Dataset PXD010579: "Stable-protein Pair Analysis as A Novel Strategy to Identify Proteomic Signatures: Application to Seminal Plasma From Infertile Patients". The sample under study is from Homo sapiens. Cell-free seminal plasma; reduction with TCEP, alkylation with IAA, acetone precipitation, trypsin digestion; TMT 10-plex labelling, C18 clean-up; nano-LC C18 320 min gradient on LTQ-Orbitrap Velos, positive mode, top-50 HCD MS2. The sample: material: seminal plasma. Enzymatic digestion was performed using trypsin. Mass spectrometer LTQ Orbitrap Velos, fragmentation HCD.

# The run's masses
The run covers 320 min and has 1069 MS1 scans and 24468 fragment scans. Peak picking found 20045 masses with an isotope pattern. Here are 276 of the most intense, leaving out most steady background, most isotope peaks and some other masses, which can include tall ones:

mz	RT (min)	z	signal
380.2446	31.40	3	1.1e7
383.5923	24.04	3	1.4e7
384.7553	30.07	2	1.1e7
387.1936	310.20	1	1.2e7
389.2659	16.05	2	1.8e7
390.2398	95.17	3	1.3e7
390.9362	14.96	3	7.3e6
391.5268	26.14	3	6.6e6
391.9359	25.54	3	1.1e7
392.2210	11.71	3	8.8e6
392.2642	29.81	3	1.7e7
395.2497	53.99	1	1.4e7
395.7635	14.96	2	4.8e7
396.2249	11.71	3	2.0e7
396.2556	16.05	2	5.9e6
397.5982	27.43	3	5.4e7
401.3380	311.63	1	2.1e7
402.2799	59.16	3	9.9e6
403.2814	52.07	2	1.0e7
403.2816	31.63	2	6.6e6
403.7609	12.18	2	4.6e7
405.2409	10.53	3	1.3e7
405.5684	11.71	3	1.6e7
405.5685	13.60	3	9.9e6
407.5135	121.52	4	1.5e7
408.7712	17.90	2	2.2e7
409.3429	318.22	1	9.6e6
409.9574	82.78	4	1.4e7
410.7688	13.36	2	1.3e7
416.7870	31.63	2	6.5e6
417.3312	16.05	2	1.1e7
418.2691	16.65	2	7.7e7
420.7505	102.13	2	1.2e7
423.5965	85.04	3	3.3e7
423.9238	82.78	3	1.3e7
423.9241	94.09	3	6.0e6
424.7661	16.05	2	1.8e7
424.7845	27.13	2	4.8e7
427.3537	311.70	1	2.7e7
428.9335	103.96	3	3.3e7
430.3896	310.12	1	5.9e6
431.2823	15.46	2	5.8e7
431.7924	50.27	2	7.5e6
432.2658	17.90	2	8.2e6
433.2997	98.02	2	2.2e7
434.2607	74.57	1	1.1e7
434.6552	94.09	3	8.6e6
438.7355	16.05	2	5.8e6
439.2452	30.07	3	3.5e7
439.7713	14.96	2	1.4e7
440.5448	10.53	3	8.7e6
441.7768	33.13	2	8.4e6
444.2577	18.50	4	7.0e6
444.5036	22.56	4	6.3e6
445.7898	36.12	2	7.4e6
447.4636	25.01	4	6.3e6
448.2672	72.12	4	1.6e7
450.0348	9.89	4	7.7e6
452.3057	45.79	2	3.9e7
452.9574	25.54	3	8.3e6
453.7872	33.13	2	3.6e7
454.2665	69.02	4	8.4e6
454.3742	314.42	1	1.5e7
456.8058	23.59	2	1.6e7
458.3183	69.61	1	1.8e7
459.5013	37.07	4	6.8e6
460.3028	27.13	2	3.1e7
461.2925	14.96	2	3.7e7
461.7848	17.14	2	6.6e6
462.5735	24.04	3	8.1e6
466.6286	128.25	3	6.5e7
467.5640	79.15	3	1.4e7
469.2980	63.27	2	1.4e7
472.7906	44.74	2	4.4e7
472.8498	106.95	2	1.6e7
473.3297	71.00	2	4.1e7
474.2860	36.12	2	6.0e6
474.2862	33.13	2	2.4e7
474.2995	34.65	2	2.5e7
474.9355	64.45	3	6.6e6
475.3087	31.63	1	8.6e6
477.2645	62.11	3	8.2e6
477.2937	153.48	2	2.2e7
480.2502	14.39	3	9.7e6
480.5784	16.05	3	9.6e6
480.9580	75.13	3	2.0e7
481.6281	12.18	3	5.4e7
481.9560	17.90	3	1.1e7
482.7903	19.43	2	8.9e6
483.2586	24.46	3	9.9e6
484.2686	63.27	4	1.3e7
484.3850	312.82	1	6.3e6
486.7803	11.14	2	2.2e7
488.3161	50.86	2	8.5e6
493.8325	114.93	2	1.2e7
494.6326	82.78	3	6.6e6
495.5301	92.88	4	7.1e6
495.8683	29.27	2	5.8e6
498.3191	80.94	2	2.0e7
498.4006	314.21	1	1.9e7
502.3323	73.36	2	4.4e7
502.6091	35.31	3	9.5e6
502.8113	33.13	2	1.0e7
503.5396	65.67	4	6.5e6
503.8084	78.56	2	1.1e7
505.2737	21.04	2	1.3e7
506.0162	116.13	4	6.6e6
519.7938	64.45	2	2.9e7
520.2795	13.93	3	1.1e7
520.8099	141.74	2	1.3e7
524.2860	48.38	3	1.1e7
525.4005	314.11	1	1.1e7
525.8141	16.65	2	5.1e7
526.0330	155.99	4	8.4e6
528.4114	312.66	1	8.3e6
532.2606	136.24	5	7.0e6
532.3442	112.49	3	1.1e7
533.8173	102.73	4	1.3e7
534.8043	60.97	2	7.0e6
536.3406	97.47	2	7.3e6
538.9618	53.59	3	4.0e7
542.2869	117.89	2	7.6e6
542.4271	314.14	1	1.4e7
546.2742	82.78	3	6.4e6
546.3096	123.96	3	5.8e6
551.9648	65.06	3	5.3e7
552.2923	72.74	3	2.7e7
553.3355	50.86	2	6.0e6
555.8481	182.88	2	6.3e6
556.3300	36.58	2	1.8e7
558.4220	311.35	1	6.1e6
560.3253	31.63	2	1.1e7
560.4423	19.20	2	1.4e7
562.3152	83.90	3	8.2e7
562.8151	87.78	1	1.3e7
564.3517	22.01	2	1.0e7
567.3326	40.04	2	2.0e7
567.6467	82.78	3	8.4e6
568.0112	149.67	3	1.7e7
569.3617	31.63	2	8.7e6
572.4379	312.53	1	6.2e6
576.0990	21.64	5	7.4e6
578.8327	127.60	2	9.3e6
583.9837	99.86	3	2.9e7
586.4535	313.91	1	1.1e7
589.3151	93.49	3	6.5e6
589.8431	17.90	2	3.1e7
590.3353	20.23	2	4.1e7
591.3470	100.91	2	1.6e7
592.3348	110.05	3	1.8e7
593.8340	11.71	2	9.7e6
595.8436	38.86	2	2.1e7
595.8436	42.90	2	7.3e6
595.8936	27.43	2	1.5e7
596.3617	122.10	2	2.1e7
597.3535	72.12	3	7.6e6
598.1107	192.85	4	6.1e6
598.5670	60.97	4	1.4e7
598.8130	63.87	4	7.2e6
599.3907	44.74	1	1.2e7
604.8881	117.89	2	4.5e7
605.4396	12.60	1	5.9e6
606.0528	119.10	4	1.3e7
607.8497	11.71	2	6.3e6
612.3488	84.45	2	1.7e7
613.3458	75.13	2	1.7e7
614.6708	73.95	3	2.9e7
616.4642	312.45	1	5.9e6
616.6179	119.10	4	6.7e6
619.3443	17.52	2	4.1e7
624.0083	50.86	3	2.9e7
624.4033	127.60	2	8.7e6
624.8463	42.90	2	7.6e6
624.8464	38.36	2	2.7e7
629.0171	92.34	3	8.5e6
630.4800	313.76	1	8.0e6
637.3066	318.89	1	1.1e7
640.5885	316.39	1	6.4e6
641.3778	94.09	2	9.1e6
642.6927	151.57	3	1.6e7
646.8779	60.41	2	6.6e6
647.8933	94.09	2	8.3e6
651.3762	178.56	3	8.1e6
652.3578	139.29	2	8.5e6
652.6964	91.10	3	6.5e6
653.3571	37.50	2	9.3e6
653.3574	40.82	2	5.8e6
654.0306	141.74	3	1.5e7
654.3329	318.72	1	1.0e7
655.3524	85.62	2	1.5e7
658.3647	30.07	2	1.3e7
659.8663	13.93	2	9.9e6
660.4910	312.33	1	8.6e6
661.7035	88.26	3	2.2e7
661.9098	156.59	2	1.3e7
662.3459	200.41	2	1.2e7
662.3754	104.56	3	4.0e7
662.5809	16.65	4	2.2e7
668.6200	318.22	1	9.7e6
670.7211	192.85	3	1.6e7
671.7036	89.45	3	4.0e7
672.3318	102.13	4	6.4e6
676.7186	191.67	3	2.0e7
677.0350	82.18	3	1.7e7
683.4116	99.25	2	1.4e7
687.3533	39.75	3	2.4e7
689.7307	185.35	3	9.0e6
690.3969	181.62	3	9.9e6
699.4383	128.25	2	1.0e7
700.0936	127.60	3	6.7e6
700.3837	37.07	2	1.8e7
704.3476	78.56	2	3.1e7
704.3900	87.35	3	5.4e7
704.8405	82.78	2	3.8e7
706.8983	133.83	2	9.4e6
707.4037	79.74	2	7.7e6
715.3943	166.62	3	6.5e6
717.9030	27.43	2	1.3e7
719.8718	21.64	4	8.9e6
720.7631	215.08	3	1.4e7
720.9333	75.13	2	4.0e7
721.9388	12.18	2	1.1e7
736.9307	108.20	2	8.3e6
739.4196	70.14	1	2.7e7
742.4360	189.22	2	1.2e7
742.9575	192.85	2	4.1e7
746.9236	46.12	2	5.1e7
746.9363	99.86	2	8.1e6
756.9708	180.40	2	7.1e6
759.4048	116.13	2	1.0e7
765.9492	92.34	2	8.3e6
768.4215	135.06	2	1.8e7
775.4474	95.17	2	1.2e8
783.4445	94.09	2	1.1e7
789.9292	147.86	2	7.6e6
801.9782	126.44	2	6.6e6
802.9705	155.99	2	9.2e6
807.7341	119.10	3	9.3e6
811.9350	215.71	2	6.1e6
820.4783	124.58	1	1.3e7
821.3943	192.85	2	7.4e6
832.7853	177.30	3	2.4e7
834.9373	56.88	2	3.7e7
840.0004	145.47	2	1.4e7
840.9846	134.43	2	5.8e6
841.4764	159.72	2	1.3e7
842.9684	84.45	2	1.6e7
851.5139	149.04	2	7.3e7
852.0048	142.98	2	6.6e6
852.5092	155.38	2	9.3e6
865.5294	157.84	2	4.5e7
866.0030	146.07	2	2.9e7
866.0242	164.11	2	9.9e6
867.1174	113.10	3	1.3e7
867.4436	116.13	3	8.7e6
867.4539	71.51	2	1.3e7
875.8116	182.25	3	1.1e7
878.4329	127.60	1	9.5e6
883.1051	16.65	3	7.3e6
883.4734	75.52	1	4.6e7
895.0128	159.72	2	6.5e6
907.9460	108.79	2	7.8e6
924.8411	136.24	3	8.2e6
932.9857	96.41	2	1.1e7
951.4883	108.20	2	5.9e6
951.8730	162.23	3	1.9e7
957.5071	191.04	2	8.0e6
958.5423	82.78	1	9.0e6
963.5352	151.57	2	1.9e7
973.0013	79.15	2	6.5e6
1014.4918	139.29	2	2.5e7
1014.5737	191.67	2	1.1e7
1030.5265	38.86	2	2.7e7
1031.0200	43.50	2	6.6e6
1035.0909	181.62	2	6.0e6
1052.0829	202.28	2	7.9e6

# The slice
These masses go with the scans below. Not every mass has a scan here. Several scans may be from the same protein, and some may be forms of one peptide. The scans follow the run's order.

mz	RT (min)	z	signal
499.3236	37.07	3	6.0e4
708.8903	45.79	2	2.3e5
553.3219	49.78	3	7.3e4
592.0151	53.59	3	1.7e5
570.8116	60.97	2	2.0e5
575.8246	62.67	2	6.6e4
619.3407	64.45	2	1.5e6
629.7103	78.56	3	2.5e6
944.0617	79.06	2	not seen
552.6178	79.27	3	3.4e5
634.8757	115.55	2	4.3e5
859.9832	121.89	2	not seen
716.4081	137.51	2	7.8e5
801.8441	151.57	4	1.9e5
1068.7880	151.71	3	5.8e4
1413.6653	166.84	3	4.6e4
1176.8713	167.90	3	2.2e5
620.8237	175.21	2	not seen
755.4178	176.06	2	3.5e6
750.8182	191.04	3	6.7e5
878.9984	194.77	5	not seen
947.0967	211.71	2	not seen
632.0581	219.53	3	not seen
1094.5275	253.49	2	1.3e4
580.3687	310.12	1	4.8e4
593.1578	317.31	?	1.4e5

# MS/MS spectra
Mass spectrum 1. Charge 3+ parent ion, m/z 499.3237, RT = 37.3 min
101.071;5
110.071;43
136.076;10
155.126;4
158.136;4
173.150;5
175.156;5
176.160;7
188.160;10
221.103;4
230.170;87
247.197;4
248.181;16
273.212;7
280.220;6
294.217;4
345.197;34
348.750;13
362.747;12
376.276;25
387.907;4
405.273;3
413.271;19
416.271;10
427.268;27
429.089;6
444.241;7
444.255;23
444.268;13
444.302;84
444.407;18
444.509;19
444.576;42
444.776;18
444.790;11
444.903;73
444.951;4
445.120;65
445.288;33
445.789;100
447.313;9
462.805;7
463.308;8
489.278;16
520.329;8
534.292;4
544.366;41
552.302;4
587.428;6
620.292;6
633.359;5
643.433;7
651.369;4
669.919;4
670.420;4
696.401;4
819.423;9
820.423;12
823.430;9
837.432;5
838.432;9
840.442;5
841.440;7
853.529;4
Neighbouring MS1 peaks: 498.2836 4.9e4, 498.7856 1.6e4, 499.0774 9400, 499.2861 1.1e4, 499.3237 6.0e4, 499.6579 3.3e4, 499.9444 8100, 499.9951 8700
Marked peaks: tag ion 230.17, immonium H 110.07, y3 544.37, b3++ 427.27, y1 376.28, b2++ 362.75, y2 447.31, y4 643.43, b1 587.43, b3 853.53, b1++ 294.22
Top hit: (+229.16)-K(+229.16)HEVPAK(+229.16) (confidence 0.99)

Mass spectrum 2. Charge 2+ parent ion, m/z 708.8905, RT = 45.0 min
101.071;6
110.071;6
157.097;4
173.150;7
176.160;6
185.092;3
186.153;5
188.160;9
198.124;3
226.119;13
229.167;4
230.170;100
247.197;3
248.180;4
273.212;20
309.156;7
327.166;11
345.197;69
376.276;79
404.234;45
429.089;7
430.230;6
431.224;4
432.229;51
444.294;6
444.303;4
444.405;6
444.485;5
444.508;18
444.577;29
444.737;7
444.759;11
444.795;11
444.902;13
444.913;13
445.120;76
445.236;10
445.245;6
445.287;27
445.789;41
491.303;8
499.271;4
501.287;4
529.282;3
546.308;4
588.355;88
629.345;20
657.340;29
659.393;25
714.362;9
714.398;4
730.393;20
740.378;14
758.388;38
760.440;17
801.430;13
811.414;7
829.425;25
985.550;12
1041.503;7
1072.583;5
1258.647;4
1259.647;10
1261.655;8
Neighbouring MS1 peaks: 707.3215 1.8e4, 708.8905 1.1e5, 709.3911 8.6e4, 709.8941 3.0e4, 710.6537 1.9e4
Marked peaks: tag ion 230.17, y3 588.36, y1 376.28, b1 345.20, b2 432.23, a2 404.23, b5 758.39, b4 657.34, b6 829.43, y4 659.39, a5 730.39, a4 629.35, y5 760.44, b5-H2O 740.38, PQ internal 226.12, a6 801.43, y7 985.55, PQT internal 327.17, y2 491.30, b8 1041.50, b6-H2O 811.41, PQT-H2O internal 309.16, immonium Q 101.07, y8 1072.58, SP-CO internal 157.10, a3 501.29, b3 529.28, SP internal 185.09, PQ-CO internal 198.12
Top hit: (+229.16)-DSPQTAPDK(+229.16) (confidence 0.99)

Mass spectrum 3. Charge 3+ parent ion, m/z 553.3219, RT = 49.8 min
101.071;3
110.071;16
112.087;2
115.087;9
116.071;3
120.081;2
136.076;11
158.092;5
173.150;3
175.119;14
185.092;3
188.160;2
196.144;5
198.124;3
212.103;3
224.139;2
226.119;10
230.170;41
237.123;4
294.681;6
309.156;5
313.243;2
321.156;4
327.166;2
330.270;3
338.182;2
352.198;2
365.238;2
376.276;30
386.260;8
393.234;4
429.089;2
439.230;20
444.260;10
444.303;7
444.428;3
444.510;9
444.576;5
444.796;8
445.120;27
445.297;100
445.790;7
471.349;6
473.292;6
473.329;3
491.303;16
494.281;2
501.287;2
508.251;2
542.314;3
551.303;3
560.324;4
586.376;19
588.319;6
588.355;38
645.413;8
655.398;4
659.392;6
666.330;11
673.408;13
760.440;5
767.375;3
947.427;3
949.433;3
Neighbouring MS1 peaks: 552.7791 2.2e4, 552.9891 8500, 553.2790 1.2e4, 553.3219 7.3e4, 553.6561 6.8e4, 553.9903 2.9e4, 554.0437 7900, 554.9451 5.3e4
Compared with scan 2, the neutral mass is about 241.18 Da heavier. The peaks in common include scan 2's y1, y2, y3, y4 and y5. Moved by the same mass: that scan's b1 to 586.38 (b3 here), b2 to 673.41 (b4 here).
Marked peaks: tag ion 230.17, y3 588.36, y1 376.28, b3 586.38, y2 491.30, b4 673.41, a4 645.41, y2-H2O 473.29, b2 471.35, y3++ 294.68, y4 659.39, PQT-H2O internal 309.16, y5 760.44, K(+229.16)DS internal 560.32, b4-H2O 655.40, K(+229.16)DS-H2O internal 542.31, immonium Q 101.07, PQT internal 327.17
Top hit: LK(+229.16)DSPQTAPDK(+229.16) (confidence 0.99)

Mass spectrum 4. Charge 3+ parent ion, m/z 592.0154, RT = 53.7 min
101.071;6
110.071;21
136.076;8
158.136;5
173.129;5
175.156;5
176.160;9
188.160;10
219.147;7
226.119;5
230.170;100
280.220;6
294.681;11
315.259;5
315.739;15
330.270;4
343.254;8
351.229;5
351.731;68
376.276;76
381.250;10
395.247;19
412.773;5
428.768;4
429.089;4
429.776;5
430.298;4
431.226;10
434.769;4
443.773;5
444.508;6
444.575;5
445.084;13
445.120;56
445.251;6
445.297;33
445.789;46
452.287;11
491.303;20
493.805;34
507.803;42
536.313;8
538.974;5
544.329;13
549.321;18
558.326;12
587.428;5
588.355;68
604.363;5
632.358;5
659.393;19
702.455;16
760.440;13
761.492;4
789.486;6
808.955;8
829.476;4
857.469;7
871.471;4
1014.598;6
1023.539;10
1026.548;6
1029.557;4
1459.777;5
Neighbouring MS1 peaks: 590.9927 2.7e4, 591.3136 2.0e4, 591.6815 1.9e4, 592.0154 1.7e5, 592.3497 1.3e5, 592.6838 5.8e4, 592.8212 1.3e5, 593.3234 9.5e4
Against scan 3, this peptide measures about 116.08 Da heavier. The peaks in common include scan 3's y1, y2, y3, y3++, y4 and y5. Moved by the same mass: scan 3's b2 to 587.43 (b1 here), b3 to 702.46 (b2 here), b4 to 789.49 (b3 here).
Marked peaks: tag ion 230.17, y1 376.28, b2++ 351.73, y3 588.36, b5++ 507.80, y2 491.30, b3++ 395.25, y4 659.39, b6-H2O++ 549.32, b2 702.46, y5 760.44, b6++ 558.33, y3++ 294.68, immonium Q 101.07, b3 789.49, b5 1014.60, b4++ 443.77, PQ internal 226.12, b1 587.43, b4-H2O++ 434.77, a3 761.49, y6-NH3 871.47
Top hit: (+229.16)-K(+229.16)DSPQTAPDK(+229.16) (confidence 0.99)

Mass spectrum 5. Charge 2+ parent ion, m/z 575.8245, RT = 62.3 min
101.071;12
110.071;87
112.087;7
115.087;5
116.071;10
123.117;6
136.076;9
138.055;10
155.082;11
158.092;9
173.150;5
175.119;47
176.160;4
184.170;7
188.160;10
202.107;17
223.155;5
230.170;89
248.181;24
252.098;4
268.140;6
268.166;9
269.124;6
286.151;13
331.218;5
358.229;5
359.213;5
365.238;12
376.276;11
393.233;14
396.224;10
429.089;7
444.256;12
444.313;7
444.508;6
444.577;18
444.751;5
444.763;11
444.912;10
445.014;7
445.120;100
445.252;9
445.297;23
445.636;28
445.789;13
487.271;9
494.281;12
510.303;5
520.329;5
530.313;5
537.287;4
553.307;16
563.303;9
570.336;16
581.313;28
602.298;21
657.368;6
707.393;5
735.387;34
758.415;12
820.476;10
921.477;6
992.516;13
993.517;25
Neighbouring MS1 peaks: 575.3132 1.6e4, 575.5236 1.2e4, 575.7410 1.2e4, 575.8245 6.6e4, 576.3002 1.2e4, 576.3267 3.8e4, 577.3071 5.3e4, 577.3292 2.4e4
Marked peaks: tag ion 230.17, y1 175.12, b5 735.39, b3 581.31, y5 570.34, b1 393.23, y2-NH3 286.15, b2 494.28, immonium Q 101.07, a1 365.24, y7 758.42, PGLQ internal 396.22, y1-NH3 158.09, PGL internal 268.17, b3-H2O 563.30, immonium Y 136.08, immonium R-NH3 112.09, y6 657.37, a5 707.39
Top hit: (+229.16)-YTSPGLQR (confidence 0.99)

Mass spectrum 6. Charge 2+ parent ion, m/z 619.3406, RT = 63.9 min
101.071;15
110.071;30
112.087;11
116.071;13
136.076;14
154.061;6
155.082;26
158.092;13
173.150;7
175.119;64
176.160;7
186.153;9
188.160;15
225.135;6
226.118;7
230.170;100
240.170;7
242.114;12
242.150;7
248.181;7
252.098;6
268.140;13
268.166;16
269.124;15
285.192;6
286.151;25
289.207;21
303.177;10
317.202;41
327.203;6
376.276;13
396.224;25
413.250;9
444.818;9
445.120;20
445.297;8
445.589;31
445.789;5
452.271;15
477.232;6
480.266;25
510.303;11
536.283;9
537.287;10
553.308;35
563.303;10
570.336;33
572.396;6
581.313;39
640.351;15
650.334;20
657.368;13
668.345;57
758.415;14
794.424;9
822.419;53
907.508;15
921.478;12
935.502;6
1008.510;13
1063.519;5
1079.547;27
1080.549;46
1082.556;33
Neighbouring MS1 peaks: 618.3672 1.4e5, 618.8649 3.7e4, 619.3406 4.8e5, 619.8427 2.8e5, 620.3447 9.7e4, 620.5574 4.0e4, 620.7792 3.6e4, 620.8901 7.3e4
Relative to scan 5, the neutral mass is about 87.03 Da heavier. Recurring here: that scan's y1, y5, y6 and y7. Moved by the same mass: that scan's b1 to 480.27 (b2 here), b2 to 581.31 (b3 here), b3 to 668.35 (b4 here), b5 to 822.42 (b6 here).
Marked peaks: tag ion 230.17, y1 175.12, b4 668.35, b6 822.42, b1 317.20, b3 581.31, y5 570.34, PG internal 155.08, y2-NH3 286.15, b2 480.27, PGLQ internal 396.22, a1 289.21, b4-H2O 650.33, PGL internal 268.17, a4 640.35, a2 452.27, immonium Q 101.07, a7 907.51, y7 758.42, immonium Y 136.08, y6 657.37, y1-NH3 158.09, y8 921.48, SPG internal 242.11, immonium R-NH3 112.09, y2 303.18, b3-H2O 563.30, a6 794.42, LQ internal 242.15, b7 935.50
Top hit: (+229.16)-SYTSPGLQR (confidence 0.99)

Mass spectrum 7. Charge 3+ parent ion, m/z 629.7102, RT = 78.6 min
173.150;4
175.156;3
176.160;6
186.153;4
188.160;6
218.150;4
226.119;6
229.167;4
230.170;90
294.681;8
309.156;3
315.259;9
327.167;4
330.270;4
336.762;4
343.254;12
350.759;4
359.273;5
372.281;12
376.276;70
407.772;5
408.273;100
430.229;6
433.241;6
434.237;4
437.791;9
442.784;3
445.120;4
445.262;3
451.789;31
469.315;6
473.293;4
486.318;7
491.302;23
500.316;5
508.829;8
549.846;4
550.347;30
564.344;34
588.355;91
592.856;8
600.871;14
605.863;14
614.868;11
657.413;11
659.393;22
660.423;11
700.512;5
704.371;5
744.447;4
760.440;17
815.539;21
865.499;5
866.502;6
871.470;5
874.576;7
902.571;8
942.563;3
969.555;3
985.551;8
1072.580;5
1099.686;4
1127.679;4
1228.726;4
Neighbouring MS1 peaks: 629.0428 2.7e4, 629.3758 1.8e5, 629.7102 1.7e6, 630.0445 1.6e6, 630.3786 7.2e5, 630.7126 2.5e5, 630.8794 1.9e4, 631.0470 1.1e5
Relative to scan 3, this peptide measures about 229.16 Da heavier. Shared peaks include that scan's y1, y2, y3, y3++, y4 and y5. Shifted by that mass: scan 3's b2 to 700.51, b3 to 815.54, b4 to 902.57.
Marked peaks: b3++ 408.27, y3 588.36, tag ion 230.17, y1 376.28, b6++ 564.34, b4++ 451.79, y2 491.30, y4 659.39, b3 815.54, y5 760.44, b7-H2O++ 605.86, b1 343.25, b7++ 614.87, a1 315.26, y7 985.55, y3++ 294.68, b4 902.57, a4 874.58, PQ internal 226.12, b2 700.51, y6-NH3 871.47, b5++ 500.32, y8 1072.58, b2++ 350.76, a6 1099.69, b6 1127.68, PQT internal 327.17, y2-H2O 473.29, b7 1228.73, b4-H2O++ 442.78, PQT-H2O internal 309.16
Top hit: (+229.16)-LK(+229.16)DSPQTAPDK(+229.16) (confidence 0.99)

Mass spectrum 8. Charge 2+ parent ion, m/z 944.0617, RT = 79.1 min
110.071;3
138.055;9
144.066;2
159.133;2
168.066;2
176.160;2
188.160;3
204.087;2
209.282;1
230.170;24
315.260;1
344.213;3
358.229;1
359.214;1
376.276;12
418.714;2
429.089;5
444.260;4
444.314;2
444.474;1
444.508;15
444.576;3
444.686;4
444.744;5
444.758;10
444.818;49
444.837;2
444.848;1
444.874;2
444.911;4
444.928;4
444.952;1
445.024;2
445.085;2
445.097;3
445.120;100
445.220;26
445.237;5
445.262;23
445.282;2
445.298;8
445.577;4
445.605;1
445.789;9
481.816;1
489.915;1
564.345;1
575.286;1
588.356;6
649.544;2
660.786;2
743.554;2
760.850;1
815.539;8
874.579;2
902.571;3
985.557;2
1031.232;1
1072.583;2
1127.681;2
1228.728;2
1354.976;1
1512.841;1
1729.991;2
Same neutral mass as scan 7, in a different charge state and at about the same time. Recurring here: scan 7's b4, b6, b6++, b7, y1, y3, y7 and y8.
Marked peaks: tag ion 230.17, y1 376.28, b3 815.54, y3 588.36, b4 902.57, b7 1228.73, y8 1072.58, y7 985.56, b6 1127.68, a4 874.58, b6++ 564.35, a1 315.26
Top hit: (+229.16)-LK(+229.16)DSPQTAPDK(+229.16) (confidence 0.90)

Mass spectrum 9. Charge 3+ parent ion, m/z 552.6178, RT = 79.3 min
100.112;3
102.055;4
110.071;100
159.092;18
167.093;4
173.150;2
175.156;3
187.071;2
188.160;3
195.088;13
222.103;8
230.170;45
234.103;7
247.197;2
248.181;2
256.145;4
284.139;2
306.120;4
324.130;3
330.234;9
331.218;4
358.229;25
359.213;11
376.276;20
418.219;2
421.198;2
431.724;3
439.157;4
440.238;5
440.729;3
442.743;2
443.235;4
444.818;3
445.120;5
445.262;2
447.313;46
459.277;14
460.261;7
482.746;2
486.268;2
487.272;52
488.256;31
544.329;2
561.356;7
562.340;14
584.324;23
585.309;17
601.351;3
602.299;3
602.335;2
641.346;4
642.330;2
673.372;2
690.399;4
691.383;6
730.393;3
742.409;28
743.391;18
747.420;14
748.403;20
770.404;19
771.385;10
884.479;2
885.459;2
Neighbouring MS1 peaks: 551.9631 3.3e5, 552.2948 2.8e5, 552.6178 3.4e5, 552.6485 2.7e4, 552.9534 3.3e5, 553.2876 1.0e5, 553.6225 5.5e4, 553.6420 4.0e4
Marked peaks: y2 447.31, tag ion 230.17, b1 358.23, y1 376.28, b4 748.40, a1 330.23, y4 691.38, immonium E 102.06, b4-H2O 730.39, y4-H2O 673.37, b2 445.26, b5++ 418.22
Top hit: (+229.16)-QSM(+15.99)RSEDEAK(+229.16) with an M+1 precursor (confidence 0.70) or (+229.16)-QSM(+15.99)RSEEDAK(+229.16) with an M+1 precursor (confidence 0.20)
These differ by one swap of neighbours.

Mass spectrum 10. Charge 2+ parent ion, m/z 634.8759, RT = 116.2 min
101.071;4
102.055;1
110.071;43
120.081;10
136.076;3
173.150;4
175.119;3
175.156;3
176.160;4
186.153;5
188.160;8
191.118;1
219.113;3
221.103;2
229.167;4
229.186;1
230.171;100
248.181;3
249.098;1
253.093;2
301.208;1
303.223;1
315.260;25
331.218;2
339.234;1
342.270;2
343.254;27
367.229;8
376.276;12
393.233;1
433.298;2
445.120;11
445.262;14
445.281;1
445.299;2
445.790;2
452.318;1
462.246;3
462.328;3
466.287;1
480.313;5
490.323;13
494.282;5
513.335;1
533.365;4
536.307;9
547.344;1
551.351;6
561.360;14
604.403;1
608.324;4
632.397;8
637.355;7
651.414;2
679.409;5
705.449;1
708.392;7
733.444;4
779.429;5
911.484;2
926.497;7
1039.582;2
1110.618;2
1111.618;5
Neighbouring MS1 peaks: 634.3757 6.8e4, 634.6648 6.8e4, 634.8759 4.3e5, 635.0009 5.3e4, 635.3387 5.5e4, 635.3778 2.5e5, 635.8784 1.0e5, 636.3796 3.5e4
Marked peaks: tag ion 230.17, b1 343.25, a1 315.26, b3 561.36, b2 490.32, y1 376.28, immonium F 120.08, y2 536.31, b4 632.40, y6 926.50, y4 708.39, y3 637.36, y5 779.43, a3 533.37, b5 733.44, a2 462.33, a4 604.40, a5 705.45
Top hit: (+229.16)-IFAATC(+57.02)K(+229.16) (confidence 0.99)

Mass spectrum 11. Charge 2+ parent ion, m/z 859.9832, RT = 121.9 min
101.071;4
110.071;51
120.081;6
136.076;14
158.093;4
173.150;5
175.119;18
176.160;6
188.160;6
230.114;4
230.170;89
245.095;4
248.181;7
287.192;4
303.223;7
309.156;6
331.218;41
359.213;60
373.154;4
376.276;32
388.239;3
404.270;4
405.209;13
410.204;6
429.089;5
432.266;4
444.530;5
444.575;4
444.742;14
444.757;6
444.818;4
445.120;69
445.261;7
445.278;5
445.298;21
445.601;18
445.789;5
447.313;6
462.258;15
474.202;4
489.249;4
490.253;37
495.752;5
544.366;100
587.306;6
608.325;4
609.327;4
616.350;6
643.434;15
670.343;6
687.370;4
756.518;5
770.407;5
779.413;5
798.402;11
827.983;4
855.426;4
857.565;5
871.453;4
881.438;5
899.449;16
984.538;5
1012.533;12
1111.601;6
Marked peaks: y3 544.37, tag ion 230.17, b1 359.21, a1 331.22, b2 490.25, y1 376.28, b6-CH4SO 899.45, y4 643.43, a2 462.26, b7-CH4SO 1012.53, b5-CH4SO 798.40, b4-CH4SO 670.34, b3 587.31, b8-CH4SO 1111.60, y2 447.31, y6 857.57, y5 756.52, immonium Q 101.07, PM(+15.99)QT internal 474.20, PM(+15.99)Q internal 373.15, parent-CH4SO++ 827.98
Top hit: (+229.16)-EMPM(+15.99)QTLVPAK(+229.16) (confidence 0.99)

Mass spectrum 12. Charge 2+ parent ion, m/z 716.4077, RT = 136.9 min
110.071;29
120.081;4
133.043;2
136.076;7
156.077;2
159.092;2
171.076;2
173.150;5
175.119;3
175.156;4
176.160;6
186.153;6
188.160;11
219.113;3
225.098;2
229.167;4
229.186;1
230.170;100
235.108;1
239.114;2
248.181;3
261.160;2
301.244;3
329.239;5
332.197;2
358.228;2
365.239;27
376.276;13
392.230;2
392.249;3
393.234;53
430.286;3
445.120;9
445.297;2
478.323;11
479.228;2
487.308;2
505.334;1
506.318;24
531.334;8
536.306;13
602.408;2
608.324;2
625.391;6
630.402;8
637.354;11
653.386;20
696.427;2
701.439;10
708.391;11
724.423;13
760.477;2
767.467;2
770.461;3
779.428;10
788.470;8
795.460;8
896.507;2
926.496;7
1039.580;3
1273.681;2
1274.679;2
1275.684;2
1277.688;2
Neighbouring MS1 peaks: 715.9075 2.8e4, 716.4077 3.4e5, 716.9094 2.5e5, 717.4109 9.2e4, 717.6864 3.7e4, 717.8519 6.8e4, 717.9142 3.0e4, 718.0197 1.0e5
Relative to scan 10, the neutral mass is about 163.06 Da heavier. Shared peaks include scan 10's y1, y2, y3, y4, y5 and y6. Shifted by that mass: that scan's b1 to 506.32 (b2 here), b2 to 653.39 (b3 here), b3 to 724.42 (b4 here), b4 to 795.46 (b5 here), b5 to 896.51 (b6 here).
Marked peaks: tag ion 230.17, b1 393.23, a1 365.24, b2 506.32, b3 653.39, y2 536.31, b4 724.42, y1 376.28, y4 708.39, a2 478.32, y3 637.35, y5 779.43, b5 795.46, immonium Y 136.08, y6 926.50, a3 625.39, immonium F 120.08, y7 1039.58, FA internal 219.11, IFA internal 332.20, a4 696.43, IF internal 261.16, immonium C(cam) 133.04, b6 896.51, a5 767.47
Top hit: (+229.16)-YIFAATC(+57.02)K(+229.16) (confidence 0.99)

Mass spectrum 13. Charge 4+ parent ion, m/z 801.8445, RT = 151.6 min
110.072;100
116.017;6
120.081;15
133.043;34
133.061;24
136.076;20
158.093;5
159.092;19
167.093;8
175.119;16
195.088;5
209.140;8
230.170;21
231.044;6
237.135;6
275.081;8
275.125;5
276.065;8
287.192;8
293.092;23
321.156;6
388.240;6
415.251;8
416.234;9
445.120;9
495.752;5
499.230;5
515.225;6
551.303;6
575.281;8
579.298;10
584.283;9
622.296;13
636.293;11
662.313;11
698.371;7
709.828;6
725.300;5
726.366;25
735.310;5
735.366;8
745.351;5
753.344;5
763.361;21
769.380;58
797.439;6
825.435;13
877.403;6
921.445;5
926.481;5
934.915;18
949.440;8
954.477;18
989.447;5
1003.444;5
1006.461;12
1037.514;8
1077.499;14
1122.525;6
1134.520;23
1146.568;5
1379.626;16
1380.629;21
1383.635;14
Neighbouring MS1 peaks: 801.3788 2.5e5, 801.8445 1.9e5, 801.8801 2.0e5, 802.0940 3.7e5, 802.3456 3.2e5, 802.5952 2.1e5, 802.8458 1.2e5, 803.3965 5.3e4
Marked peaks: immonium H 110.07, immonium C(cam) 133.04, y1 133.06, y2 293.09, b9 1134.52, b5 763.36, tag ion 230.17, immonium Y 136.08, immonium W 159.09, b15++ 934.92, immonium F 120.08, b8 1077.50, b7 1006.46, b10++ 636.29, b4 662.31, GH-CO internal 167.09, HV-CO internal 209.14, b2 415.25, y2-NH3 276.07, a5 735.37, b6 949.44, y2-H2O 275.08, b1 287.19, b3 575.28, b14++ 877.40, HV internal 237.14, HVYD internal 515.23, b11++ 709.83, b5-H2O 745.35, a6 921.45, HH internal 275.13, b16++ 1003.44, GH internal 195.09, b12++ 753.34
Top hit: (+229.16)-GQC(+57.02)STWGAGHFSTFDHHVYDFSGTC(+57.02)N (confidence 0.99)

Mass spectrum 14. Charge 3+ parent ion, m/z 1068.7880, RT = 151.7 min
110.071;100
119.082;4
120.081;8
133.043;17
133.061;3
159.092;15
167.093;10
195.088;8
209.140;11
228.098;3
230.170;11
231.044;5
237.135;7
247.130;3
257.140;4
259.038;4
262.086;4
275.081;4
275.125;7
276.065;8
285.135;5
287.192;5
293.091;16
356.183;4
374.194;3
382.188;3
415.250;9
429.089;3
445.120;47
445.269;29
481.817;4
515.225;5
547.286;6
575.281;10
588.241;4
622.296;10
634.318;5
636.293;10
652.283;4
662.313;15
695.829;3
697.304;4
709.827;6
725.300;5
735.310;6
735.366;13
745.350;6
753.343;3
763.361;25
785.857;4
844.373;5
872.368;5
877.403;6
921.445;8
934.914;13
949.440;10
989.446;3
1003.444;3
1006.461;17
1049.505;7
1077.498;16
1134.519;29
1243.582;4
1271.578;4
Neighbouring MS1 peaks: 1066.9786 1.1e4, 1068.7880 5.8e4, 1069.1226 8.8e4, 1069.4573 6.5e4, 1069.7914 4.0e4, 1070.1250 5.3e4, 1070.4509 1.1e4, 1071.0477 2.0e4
The same neutral mass as scan 13, in a different charge state and at about the same time. The peaks in common include scan 13's b10++, b11++, b12++, b14++, b15++, b16++, y1 and y2.
Marked peaks: immonium H 110.07, b9 1134.52, b5 763.36, immonium C(cam) 133.04, b7 1006.46, y2 293.09, b8 1077.50, b4 662.31, immonium W 159.09, a5 735.37, b15++ 934.91, HV-CO internal 209.14, tag ion 230.17, b10++ 636.29, GH-CO internal 167.09, b6 949.44, b3 575.28, b2 415.25, a6 921.45, y2-NH3 276.07, immonium F 120.08, GH internal 195.09, HH internal 275.13, HV internal 237.14, a8 1049.51, b11++ 709.83, b14++ 877.40, a3 547.29, b5-H2O 745.35, a4 634.32, HVYD internal 515.23, HF internal 285.14, b1 287.19, TC(+57.02) internal 262.09, b10 1271.58, y2-H2O 275.08, HF-CO internal 257.14, a10 1243.58, b12++ 753.34, b16++ 1003.44, HH-CO internal 247.13, y1 133.06, HHV internal 374.19
Top hit: (+229.16)-GQC(+57.02)STWGAGHFSTFDHHVYDFSGTC(+57.02)N (confidence 0.99)

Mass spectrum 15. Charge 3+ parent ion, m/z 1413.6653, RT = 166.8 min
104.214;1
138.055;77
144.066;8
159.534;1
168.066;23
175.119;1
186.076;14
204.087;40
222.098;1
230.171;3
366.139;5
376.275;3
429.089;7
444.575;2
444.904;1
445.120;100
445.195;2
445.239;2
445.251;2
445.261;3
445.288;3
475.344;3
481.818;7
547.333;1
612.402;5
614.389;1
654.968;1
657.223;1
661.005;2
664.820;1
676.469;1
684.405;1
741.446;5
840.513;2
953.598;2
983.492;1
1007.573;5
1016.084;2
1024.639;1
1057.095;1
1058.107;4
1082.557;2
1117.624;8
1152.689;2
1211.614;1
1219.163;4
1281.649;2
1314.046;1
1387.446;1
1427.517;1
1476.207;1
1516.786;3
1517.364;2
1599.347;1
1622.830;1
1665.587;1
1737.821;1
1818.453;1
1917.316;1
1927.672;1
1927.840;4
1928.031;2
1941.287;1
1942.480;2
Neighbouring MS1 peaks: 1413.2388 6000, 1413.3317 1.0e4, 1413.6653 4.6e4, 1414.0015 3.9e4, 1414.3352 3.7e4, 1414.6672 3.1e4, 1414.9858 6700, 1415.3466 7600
Marked peaks: HexNAc fragment oxonium 138.06, HexNAc oxonium 204.09, HexNAc-2H2O oxonium 168.07, HexNAc-H2O oxonium 186.08, HexNAc fragment oxonium 144.07, Y1++ 1117.62, y4 741.45, HexHexNAc oxonium 366.14, y3 612.40, Y2++ 1219.16, tag ion 230.17, y2 475.34, y1 376.28, b2 445.26, Y0++ 1016.08, y5 840.51, y6 953.60, y8 1152.69, y7 1024.64
Top hit: (+229.16)-TNSTFVQALVEHVK(+229.16) with an N-glycan of about 2206 Da, composition not settled, taking the precursor as the M+2 isotope peak (confidence 0.90)

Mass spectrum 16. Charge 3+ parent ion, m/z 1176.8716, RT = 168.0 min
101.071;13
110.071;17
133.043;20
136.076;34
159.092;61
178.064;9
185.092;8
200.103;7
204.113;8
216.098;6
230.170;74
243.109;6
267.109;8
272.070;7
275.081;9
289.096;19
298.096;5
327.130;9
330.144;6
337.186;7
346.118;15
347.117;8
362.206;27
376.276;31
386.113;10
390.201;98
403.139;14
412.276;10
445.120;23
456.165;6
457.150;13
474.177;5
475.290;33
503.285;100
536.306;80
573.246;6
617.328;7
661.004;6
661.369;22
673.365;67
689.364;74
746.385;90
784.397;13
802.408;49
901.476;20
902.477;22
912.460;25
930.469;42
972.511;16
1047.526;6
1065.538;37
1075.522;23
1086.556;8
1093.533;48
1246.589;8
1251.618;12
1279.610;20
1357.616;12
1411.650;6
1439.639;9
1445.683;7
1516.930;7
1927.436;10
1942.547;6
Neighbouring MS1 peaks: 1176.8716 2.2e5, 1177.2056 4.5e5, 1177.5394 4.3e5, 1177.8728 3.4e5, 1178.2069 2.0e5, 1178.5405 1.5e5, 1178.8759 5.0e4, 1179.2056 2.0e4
Marked peaks: b2 503.29, b1 390.20, b4 746.39, y2 536.31, b3 689.36, tag ion 230.17, y3 673.37, immonium W 159.09, y4 802.41, b7 1093.53, b6 930.47, a7 1065.54, immonium Y 136.08, a2 475.29, y1 376.28, a1 362.21, b6-H2O 912.46, b7-H2O 1075.52, a6 902.48, a3 661.37, y5 901.48, immonium C(cam) 133.04, b8 1279.61, C(+57.02)Q internal 289.10, immonium H 110.07, y6 972.51, C(+57.02)NA internal 346.12, C(+57.02)QN internal 403.14, y4-H2O 784.40, immonium Q 101.07, a8 1251.62, y9-NH3 1357.62, C(+57.02)N internal 275.08, b9 1439.64, y7 1086.56, WC(+57.02) internal 347.12, EH internal 267.11, y8 1246.59, PS internal 185.09, y3++ 337.19, y10 1445.68, AQ internal 200.10, NT internal 216.10, QN internal 243.11, a9 1411.65, AQC(+57.02)N internal 474.18, HC(+57.02) internal 298.10
Top hit: (+229.16)-C(+57.02)IWGPSYWC(+57.02)QNTETAAQC(+57.02)NAVEHC(+57.02)K(+229.16) (confidence 0.99)

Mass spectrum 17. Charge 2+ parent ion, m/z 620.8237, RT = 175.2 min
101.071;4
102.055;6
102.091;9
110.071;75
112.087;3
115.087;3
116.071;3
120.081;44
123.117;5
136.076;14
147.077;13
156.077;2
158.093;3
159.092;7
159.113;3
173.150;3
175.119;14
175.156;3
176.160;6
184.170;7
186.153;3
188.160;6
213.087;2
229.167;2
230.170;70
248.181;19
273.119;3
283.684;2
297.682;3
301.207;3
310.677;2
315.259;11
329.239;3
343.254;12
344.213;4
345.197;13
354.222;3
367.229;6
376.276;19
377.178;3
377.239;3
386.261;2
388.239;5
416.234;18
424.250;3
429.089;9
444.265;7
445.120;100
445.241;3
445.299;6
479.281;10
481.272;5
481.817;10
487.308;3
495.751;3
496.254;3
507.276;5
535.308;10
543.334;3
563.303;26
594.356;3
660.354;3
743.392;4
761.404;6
Marked peaks: tag ion 230.17, immonium F 120.08, b3 563.30, b2 416.23, y1 147.08, b1 345.20, a3 535.31, b5 761.40, a2 388.24, b5-H2O 743.39, immonium Q 101.07, b4 660.35
Top hit: (+229.16)-DAFPTFSVQ (confidence 0.98)

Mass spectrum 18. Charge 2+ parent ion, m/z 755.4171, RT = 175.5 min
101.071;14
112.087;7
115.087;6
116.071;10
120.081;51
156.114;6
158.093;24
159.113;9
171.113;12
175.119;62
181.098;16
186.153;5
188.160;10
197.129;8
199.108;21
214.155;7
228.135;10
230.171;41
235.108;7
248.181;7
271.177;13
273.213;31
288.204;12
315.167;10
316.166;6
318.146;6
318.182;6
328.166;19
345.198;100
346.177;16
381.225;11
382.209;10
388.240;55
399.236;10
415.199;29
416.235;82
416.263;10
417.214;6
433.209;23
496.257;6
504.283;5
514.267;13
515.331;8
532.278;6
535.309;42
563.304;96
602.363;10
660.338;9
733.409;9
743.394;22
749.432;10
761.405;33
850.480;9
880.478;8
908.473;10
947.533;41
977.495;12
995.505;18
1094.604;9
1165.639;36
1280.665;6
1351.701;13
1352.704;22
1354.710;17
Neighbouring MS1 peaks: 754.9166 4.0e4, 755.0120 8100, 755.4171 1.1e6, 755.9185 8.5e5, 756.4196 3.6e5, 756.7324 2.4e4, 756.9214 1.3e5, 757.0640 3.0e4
Relative to scan 17, the neutral mass is about 269.19 Da heavier. The peaks in common include that scan's b1, b2, b3 and b5. Moved by the same mass: scan 17's y1 to 416.26 (y3 here).
Marked peaks: b1 345.20, b3 563.30, b2 416.24, y1 175.12, a2 388.24, immonium F 120.08, a3 535.31, y8 947.53, tag ion 230.17, y10 1165.64, b5 761.41, y1-NH3 158.09, PTFS internal 433.21, b5-H2O 743.39, PT internal 199.11, FPT-H2O internal 328.17, b7 995.51, PT-H2O internal 181.10, FPT internal 346.18, immonium Q 101.07, y2-NH3 271.18, PT-CO internal 171.11, y2 288.20, b7-H2O 977.50, y6 749.43, b6 908.47, SVQ internal 315.17, VQ internal 228.14, y5 602.36, y3-NH3 399.24, y3 416.26, y9 1094.60, a5 733.41, y7 850.48, PTFSVQ internal 660.34, a6 880.48, y4 515.33, FS internal 235.11, immonium R-NH3 112.09, PTFSV internal 532.28, AFP internal 316.17, AFPT internal 417.21
Top hit: (+229.16)-DAFPTFSVQLR (confidence 0.99)

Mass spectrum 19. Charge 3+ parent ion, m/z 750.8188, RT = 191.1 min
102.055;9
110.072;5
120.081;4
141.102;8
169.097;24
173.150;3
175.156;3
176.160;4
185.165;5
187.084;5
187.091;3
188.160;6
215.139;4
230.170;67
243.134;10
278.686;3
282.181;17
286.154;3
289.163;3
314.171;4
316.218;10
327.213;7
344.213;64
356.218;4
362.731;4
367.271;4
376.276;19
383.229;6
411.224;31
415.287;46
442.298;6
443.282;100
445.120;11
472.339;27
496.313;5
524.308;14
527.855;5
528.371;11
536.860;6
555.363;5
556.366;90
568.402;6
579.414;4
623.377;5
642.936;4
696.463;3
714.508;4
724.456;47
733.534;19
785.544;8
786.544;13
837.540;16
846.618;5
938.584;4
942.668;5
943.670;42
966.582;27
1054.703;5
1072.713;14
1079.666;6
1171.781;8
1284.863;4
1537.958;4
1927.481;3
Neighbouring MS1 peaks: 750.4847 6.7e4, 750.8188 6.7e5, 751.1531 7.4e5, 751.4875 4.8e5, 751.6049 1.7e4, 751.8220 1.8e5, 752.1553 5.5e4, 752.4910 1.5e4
Marked peaks: b2 443.28, b3 556.37, tag ion 230.17, b1 344.21, b5 724.46, a2 415.29, y4 943.67, PALE internal 411.22, b7 966.58, y4++ 472.34, PA internal 169.10, y2 733.53, y1 376.28, IPA internal 282.18, b6 837.54, y5 1072.71, PALEL internal 524.31, a3 528.37, a1 316.22, LE internal 243.13, immonium E 102.06, PA-CO internal 141.10, y6 1171.78, PIK(+229.16) internal 568.40, y5++ 536.86, b8 1079.67, y5-H2O 1054.70, y5-H2O++ 527.86, y3 846.62, PALELV internal 623.38, y7++ 642.94, y2++ 367.27, y7 1284.86, LEL internal 356.22, LE-CO internal 215.14, ALE internal 314.17, a7 938.58, a5 696.46
Top hit: (+229.16)-NVIPALELVEPIK(+229.16)K(+229.16) (confidence 0.99)

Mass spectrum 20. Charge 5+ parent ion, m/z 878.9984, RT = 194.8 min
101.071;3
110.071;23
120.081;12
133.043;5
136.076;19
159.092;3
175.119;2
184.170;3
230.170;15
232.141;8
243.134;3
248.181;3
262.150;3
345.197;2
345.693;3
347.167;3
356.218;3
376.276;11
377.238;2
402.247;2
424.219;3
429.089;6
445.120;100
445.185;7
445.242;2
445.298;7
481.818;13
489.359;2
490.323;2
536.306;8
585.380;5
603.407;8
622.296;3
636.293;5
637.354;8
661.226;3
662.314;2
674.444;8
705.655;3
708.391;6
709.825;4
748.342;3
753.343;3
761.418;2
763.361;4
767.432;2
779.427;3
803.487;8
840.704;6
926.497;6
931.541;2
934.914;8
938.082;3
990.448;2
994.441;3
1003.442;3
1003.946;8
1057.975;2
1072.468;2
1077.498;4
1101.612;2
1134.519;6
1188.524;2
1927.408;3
Marked peaks: immonium H 110.07, immonium Y 136.08, tag ion 230.17, immonium F 120.08, y1 376.28, y2 536.31, b16++ isotope 1003.95, y3 637.35, b15++ 934.91, y6 926.50, y4 708.39, b9 1134.52, b20+++ 840.70, b10++ 636.29, immonium C(cam) 133.04, b5 763.36, b8 1077.50, b11++ 709.83, immonium W 159.09, y5 779.43, b16++ 1003.44, b12++ 753.34, b16-H2O++ 994.44, immonium Q 101.07, y4-H2O++ 345.69, b4 662.31, y5-H2O 761.42
Top hit: (+229.16)-GQC(+57.02)STWGAGHFSTFDHHVYDFSGTC(+57.02)N(+0.98)YIFAATC(+57.02)K(+229.16) with an M+2 precursor (confidence 0.85) or (+229.16)-GQC(+57.02)STWGAGHFSTFDHHVYDFSGTC(+57.02)NYIFAATC(+57.02)K(+229.16) with an M+3 precursor (confidence 0.05)
The 1 Da shift has two readings: isotope or deamidation.

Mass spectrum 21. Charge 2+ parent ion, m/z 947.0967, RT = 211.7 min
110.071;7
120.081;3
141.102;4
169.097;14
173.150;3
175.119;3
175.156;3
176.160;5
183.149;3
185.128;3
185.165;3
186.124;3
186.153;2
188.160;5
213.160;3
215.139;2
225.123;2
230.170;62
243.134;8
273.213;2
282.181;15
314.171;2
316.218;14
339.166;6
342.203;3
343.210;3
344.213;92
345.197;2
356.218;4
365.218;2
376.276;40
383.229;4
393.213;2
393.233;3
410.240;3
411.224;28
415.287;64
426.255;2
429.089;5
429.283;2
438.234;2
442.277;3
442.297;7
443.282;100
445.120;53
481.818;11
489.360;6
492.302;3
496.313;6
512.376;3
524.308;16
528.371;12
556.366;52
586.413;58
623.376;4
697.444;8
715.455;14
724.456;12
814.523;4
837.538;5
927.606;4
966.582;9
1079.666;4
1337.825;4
Against scan 19, this peptide measures about 357.26 Da lighter. The peaks in common include that scan's b1, b2, b3, b5, b6, b7, b8 and y1. Shifted by that mass: that scan's y3 to 489.36 (y2 here), y4 to 586.41 (y3 here), y5 to 715.46 (y4 here), y6 to 814.52 (y5 here), y7 to 927.61 (y6 here).
Marked peaks: b2 443.28, b1 344.21, a2 415.29, tag ion 230.17, y3 586.41, b3 556.37, y1 376.28, PALE internal 411.22, PALEL internal 524.31, IPA internal 282.18, y4 715.46, a1 316.22, PA internal 169.10, b5 724.46, a3 528.37, b7 966.58, y4-H2O 697.44, LE internal 243.13, y2 489.36, b6 837.54, LEL internal 356.22, y5 814.52, b8 1079.67, y6 927.61, PALELV internal 623.38, PA-CO internal 141.10, y10 1337.83, VI internal 213.16, AL internal 185.13, ELV internal 342.20, VI-CO internal 185.17, LE-CO internal 215.14, LE-H2O internal 225.12, ALE internal 314.17, b2-NH3 426.26
Top hit: (+229.16)-NVIPALELVEPIK(+229.16) (confidence 0.99)

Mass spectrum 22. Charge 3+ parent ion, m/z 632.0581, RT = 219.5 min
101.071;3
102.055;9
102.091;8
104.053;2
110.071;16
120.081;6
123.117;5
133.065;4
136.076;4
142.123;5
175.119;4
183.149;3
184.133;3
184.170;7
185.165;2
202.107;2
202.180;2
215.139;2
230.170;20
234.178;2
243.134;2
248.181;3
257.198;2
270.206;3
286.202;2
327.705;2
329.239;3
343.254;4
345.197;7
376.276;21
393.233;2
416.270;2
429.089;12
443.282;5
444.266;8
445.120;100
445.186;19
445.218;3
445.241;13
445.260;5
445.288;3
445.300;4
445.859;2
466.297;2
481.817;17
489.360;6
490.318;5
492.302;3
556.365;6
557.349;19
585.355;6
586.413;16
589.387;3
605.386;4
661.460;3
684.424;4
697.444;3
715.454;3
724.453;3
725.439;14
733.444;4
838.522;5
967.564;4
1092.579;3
Against scan 21, this peptide measures about 0.97 Da heavier. Recurring here: scan 21's y1, y2, y3 and y4. Moved by the same mass: scan 21's b2 to 444.27, b3 to 557.35, b5 to 725.44, b6 to 838.52, b7 to 967.56.
Marked peaks: y1 376.28, tag ion 230.17, b3 557.35, y3 586.41, b5 725.44, immonium E 102.06, b2 444.27, b1 345.20, y2 489.36, b6 838.52, b7 967.56, y4-H2O 697.44, y4 715.45, a2 416.27
Top hit: (+229.16)-N(+0.98)VIPALELVEPIK(+229.16) (confidence 0.99)

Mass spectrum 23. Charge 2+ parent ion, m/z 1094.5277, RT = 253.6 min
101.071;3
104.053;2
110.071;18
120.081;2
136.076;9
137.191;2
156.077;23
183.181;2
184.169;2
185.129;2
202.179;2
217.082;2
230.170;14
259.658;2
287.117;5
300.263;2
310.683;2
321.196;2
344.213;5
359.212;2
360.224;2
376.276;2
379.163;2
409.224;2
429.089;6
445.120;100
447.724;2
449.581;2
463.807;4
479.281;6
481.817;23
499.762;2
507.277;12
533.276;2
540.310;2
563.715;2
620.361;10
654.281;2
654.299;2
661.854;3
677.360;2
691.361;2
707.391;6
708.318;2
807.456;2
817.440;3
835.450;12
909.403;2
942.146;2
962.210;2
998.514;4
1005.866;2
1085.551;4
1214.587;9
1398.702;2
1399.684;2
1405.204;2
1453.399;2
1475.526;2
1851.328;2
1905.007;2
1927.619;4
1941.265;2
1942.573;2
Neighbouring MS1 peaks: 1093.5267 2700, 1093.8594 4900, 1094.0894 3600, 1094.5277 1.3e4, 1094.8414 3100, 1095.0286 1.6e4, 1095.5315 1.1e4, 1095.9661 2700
Marked peaks: y1 156.08, immonium H 110.07, tag ion 230.17, b5 835.45, b2 507.28, b3 620.36, immonium Y 136.08, b8 1214.59, b4 707.39, a2 479.28, b1 344.21, y2 287.12, b6 998.51, b7 1085.55, b5-H2O 817.44, immonium Q 101.07, immonium M 104.05, a5 807.46, b10 1398.70, SQY internal 379.16
Top hit: (+229.16)-NYISQYSEIAIQMMMH (confidence 0.99)

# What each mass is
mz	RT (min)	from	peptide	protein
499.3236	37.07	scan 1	(+229.16)-K(+229.16)HEVPAK(+229.16)	PSAP
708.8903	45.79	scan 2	(+229.16)-DSPQTAPDK(+229.16)	MUC6
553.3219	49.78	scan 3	LK(+229.16)DSPQTAPDK(+229.16)	MUC6
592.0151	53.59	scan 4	(+229.16)-K(+229.16)DSPQTAPDK(+229.16)	MUC6
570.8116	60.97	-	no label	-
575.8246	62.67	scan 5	(+229.16)-YTSPGLQR	MUC6
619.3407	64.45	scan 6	(+229.16)-SYTSPGLQR	MUC6
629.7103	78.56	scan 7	(+229.16)-LK(+229.16)DSPQTAPDK(+229.16)	MUC6
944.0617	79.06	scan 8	(+229.16)-LK(+229.16)DSPQTAPDK(+229.16)	MUC6
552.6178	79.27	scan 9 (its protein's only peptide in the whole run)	(+229.16)-QSM(+15.99)RSEDEAK(+229.16) with an M+1 precursor (uncertain)	PRKCD, if the peptide is right (rests on one peptide)
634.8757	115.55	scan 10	(+229.16)-IFAATC(+57.02)K(+229.16)	MUC6
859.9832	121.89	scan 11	(+229.16)-EMPM(+15.99)QTLVPAK(+229.16)	PSAP
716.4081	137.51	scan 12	(+229.16)-YIFAATC(+57.02)K(+229.16)	MUC6
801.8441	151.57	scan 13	(+229.16)-GQC(+57.02)STWGAGHFSTFDHHVYDFSGTC(+57.02)N	MUC6
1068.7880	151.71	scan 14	(+229.16)-GQC(+57.02)STWGAGHFSTFDHHVYDFSGTC(+57.02)N	MUC6
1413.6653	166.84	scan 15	(+229.16)-TNSTFVQALVEHVK(+229.16) plus an N-glycan near 2206 Da; its composition is open, taking the precursor as the M+2 isotope peak	PSAP
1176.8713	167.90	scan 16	(+229.16)-C(+57.02)IWGPSYWC(+57.02)QNTETAAQC(+57.02)NAVEHC(+57.02)K(+229.16)	PSAP
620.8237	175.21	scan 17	(+229.16)-DAFPTFSVQ	MUC6
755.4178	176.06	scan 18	(+229.16)-DAFPTFSVQLR	MUC6
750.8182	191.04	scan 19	(+229.16)-NVIPALELVEPIK(+229.16)K(+229.16)	PSAP
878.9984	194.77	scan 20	(+229.16)-GQC(+57.02)STWGAGHFSTFDHHVYDFSGTC(+57.02)N(+0.98)YIFAATC(+57.02)K(+229.16) with an M+2 precursor	MUC6
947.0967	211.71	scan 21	(+229.16)-NVIPALELVEPIK(+229.16)	PSAP
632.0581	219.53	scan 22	(+229.16)-N(+0.98)VIPALELVEPIK(+229.16)	PSAP
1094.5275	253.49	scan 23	(+229.16)-NYISQYSEIAIQMMMH	PSAP
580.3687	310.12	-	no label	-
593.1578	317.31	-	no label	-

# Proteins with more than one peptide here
- Scans 1, 11, 15, 16, 19, 21, 22 and 23: 7 peptides of Prosaposin (PSAP, P07602). These scans cover residues 214-227, 243-258, 276-286, 291-310 and 495-519 of its 524 residues.
- Scans 2, 3, 4, 5, 6, 7, 8, 10, 12, 13, 14, 17, 18 and 20: 11 peptides of Mucin-6 (MUC6, Q6W4X9). These scans cover residues 23-87 of its 2439 residues.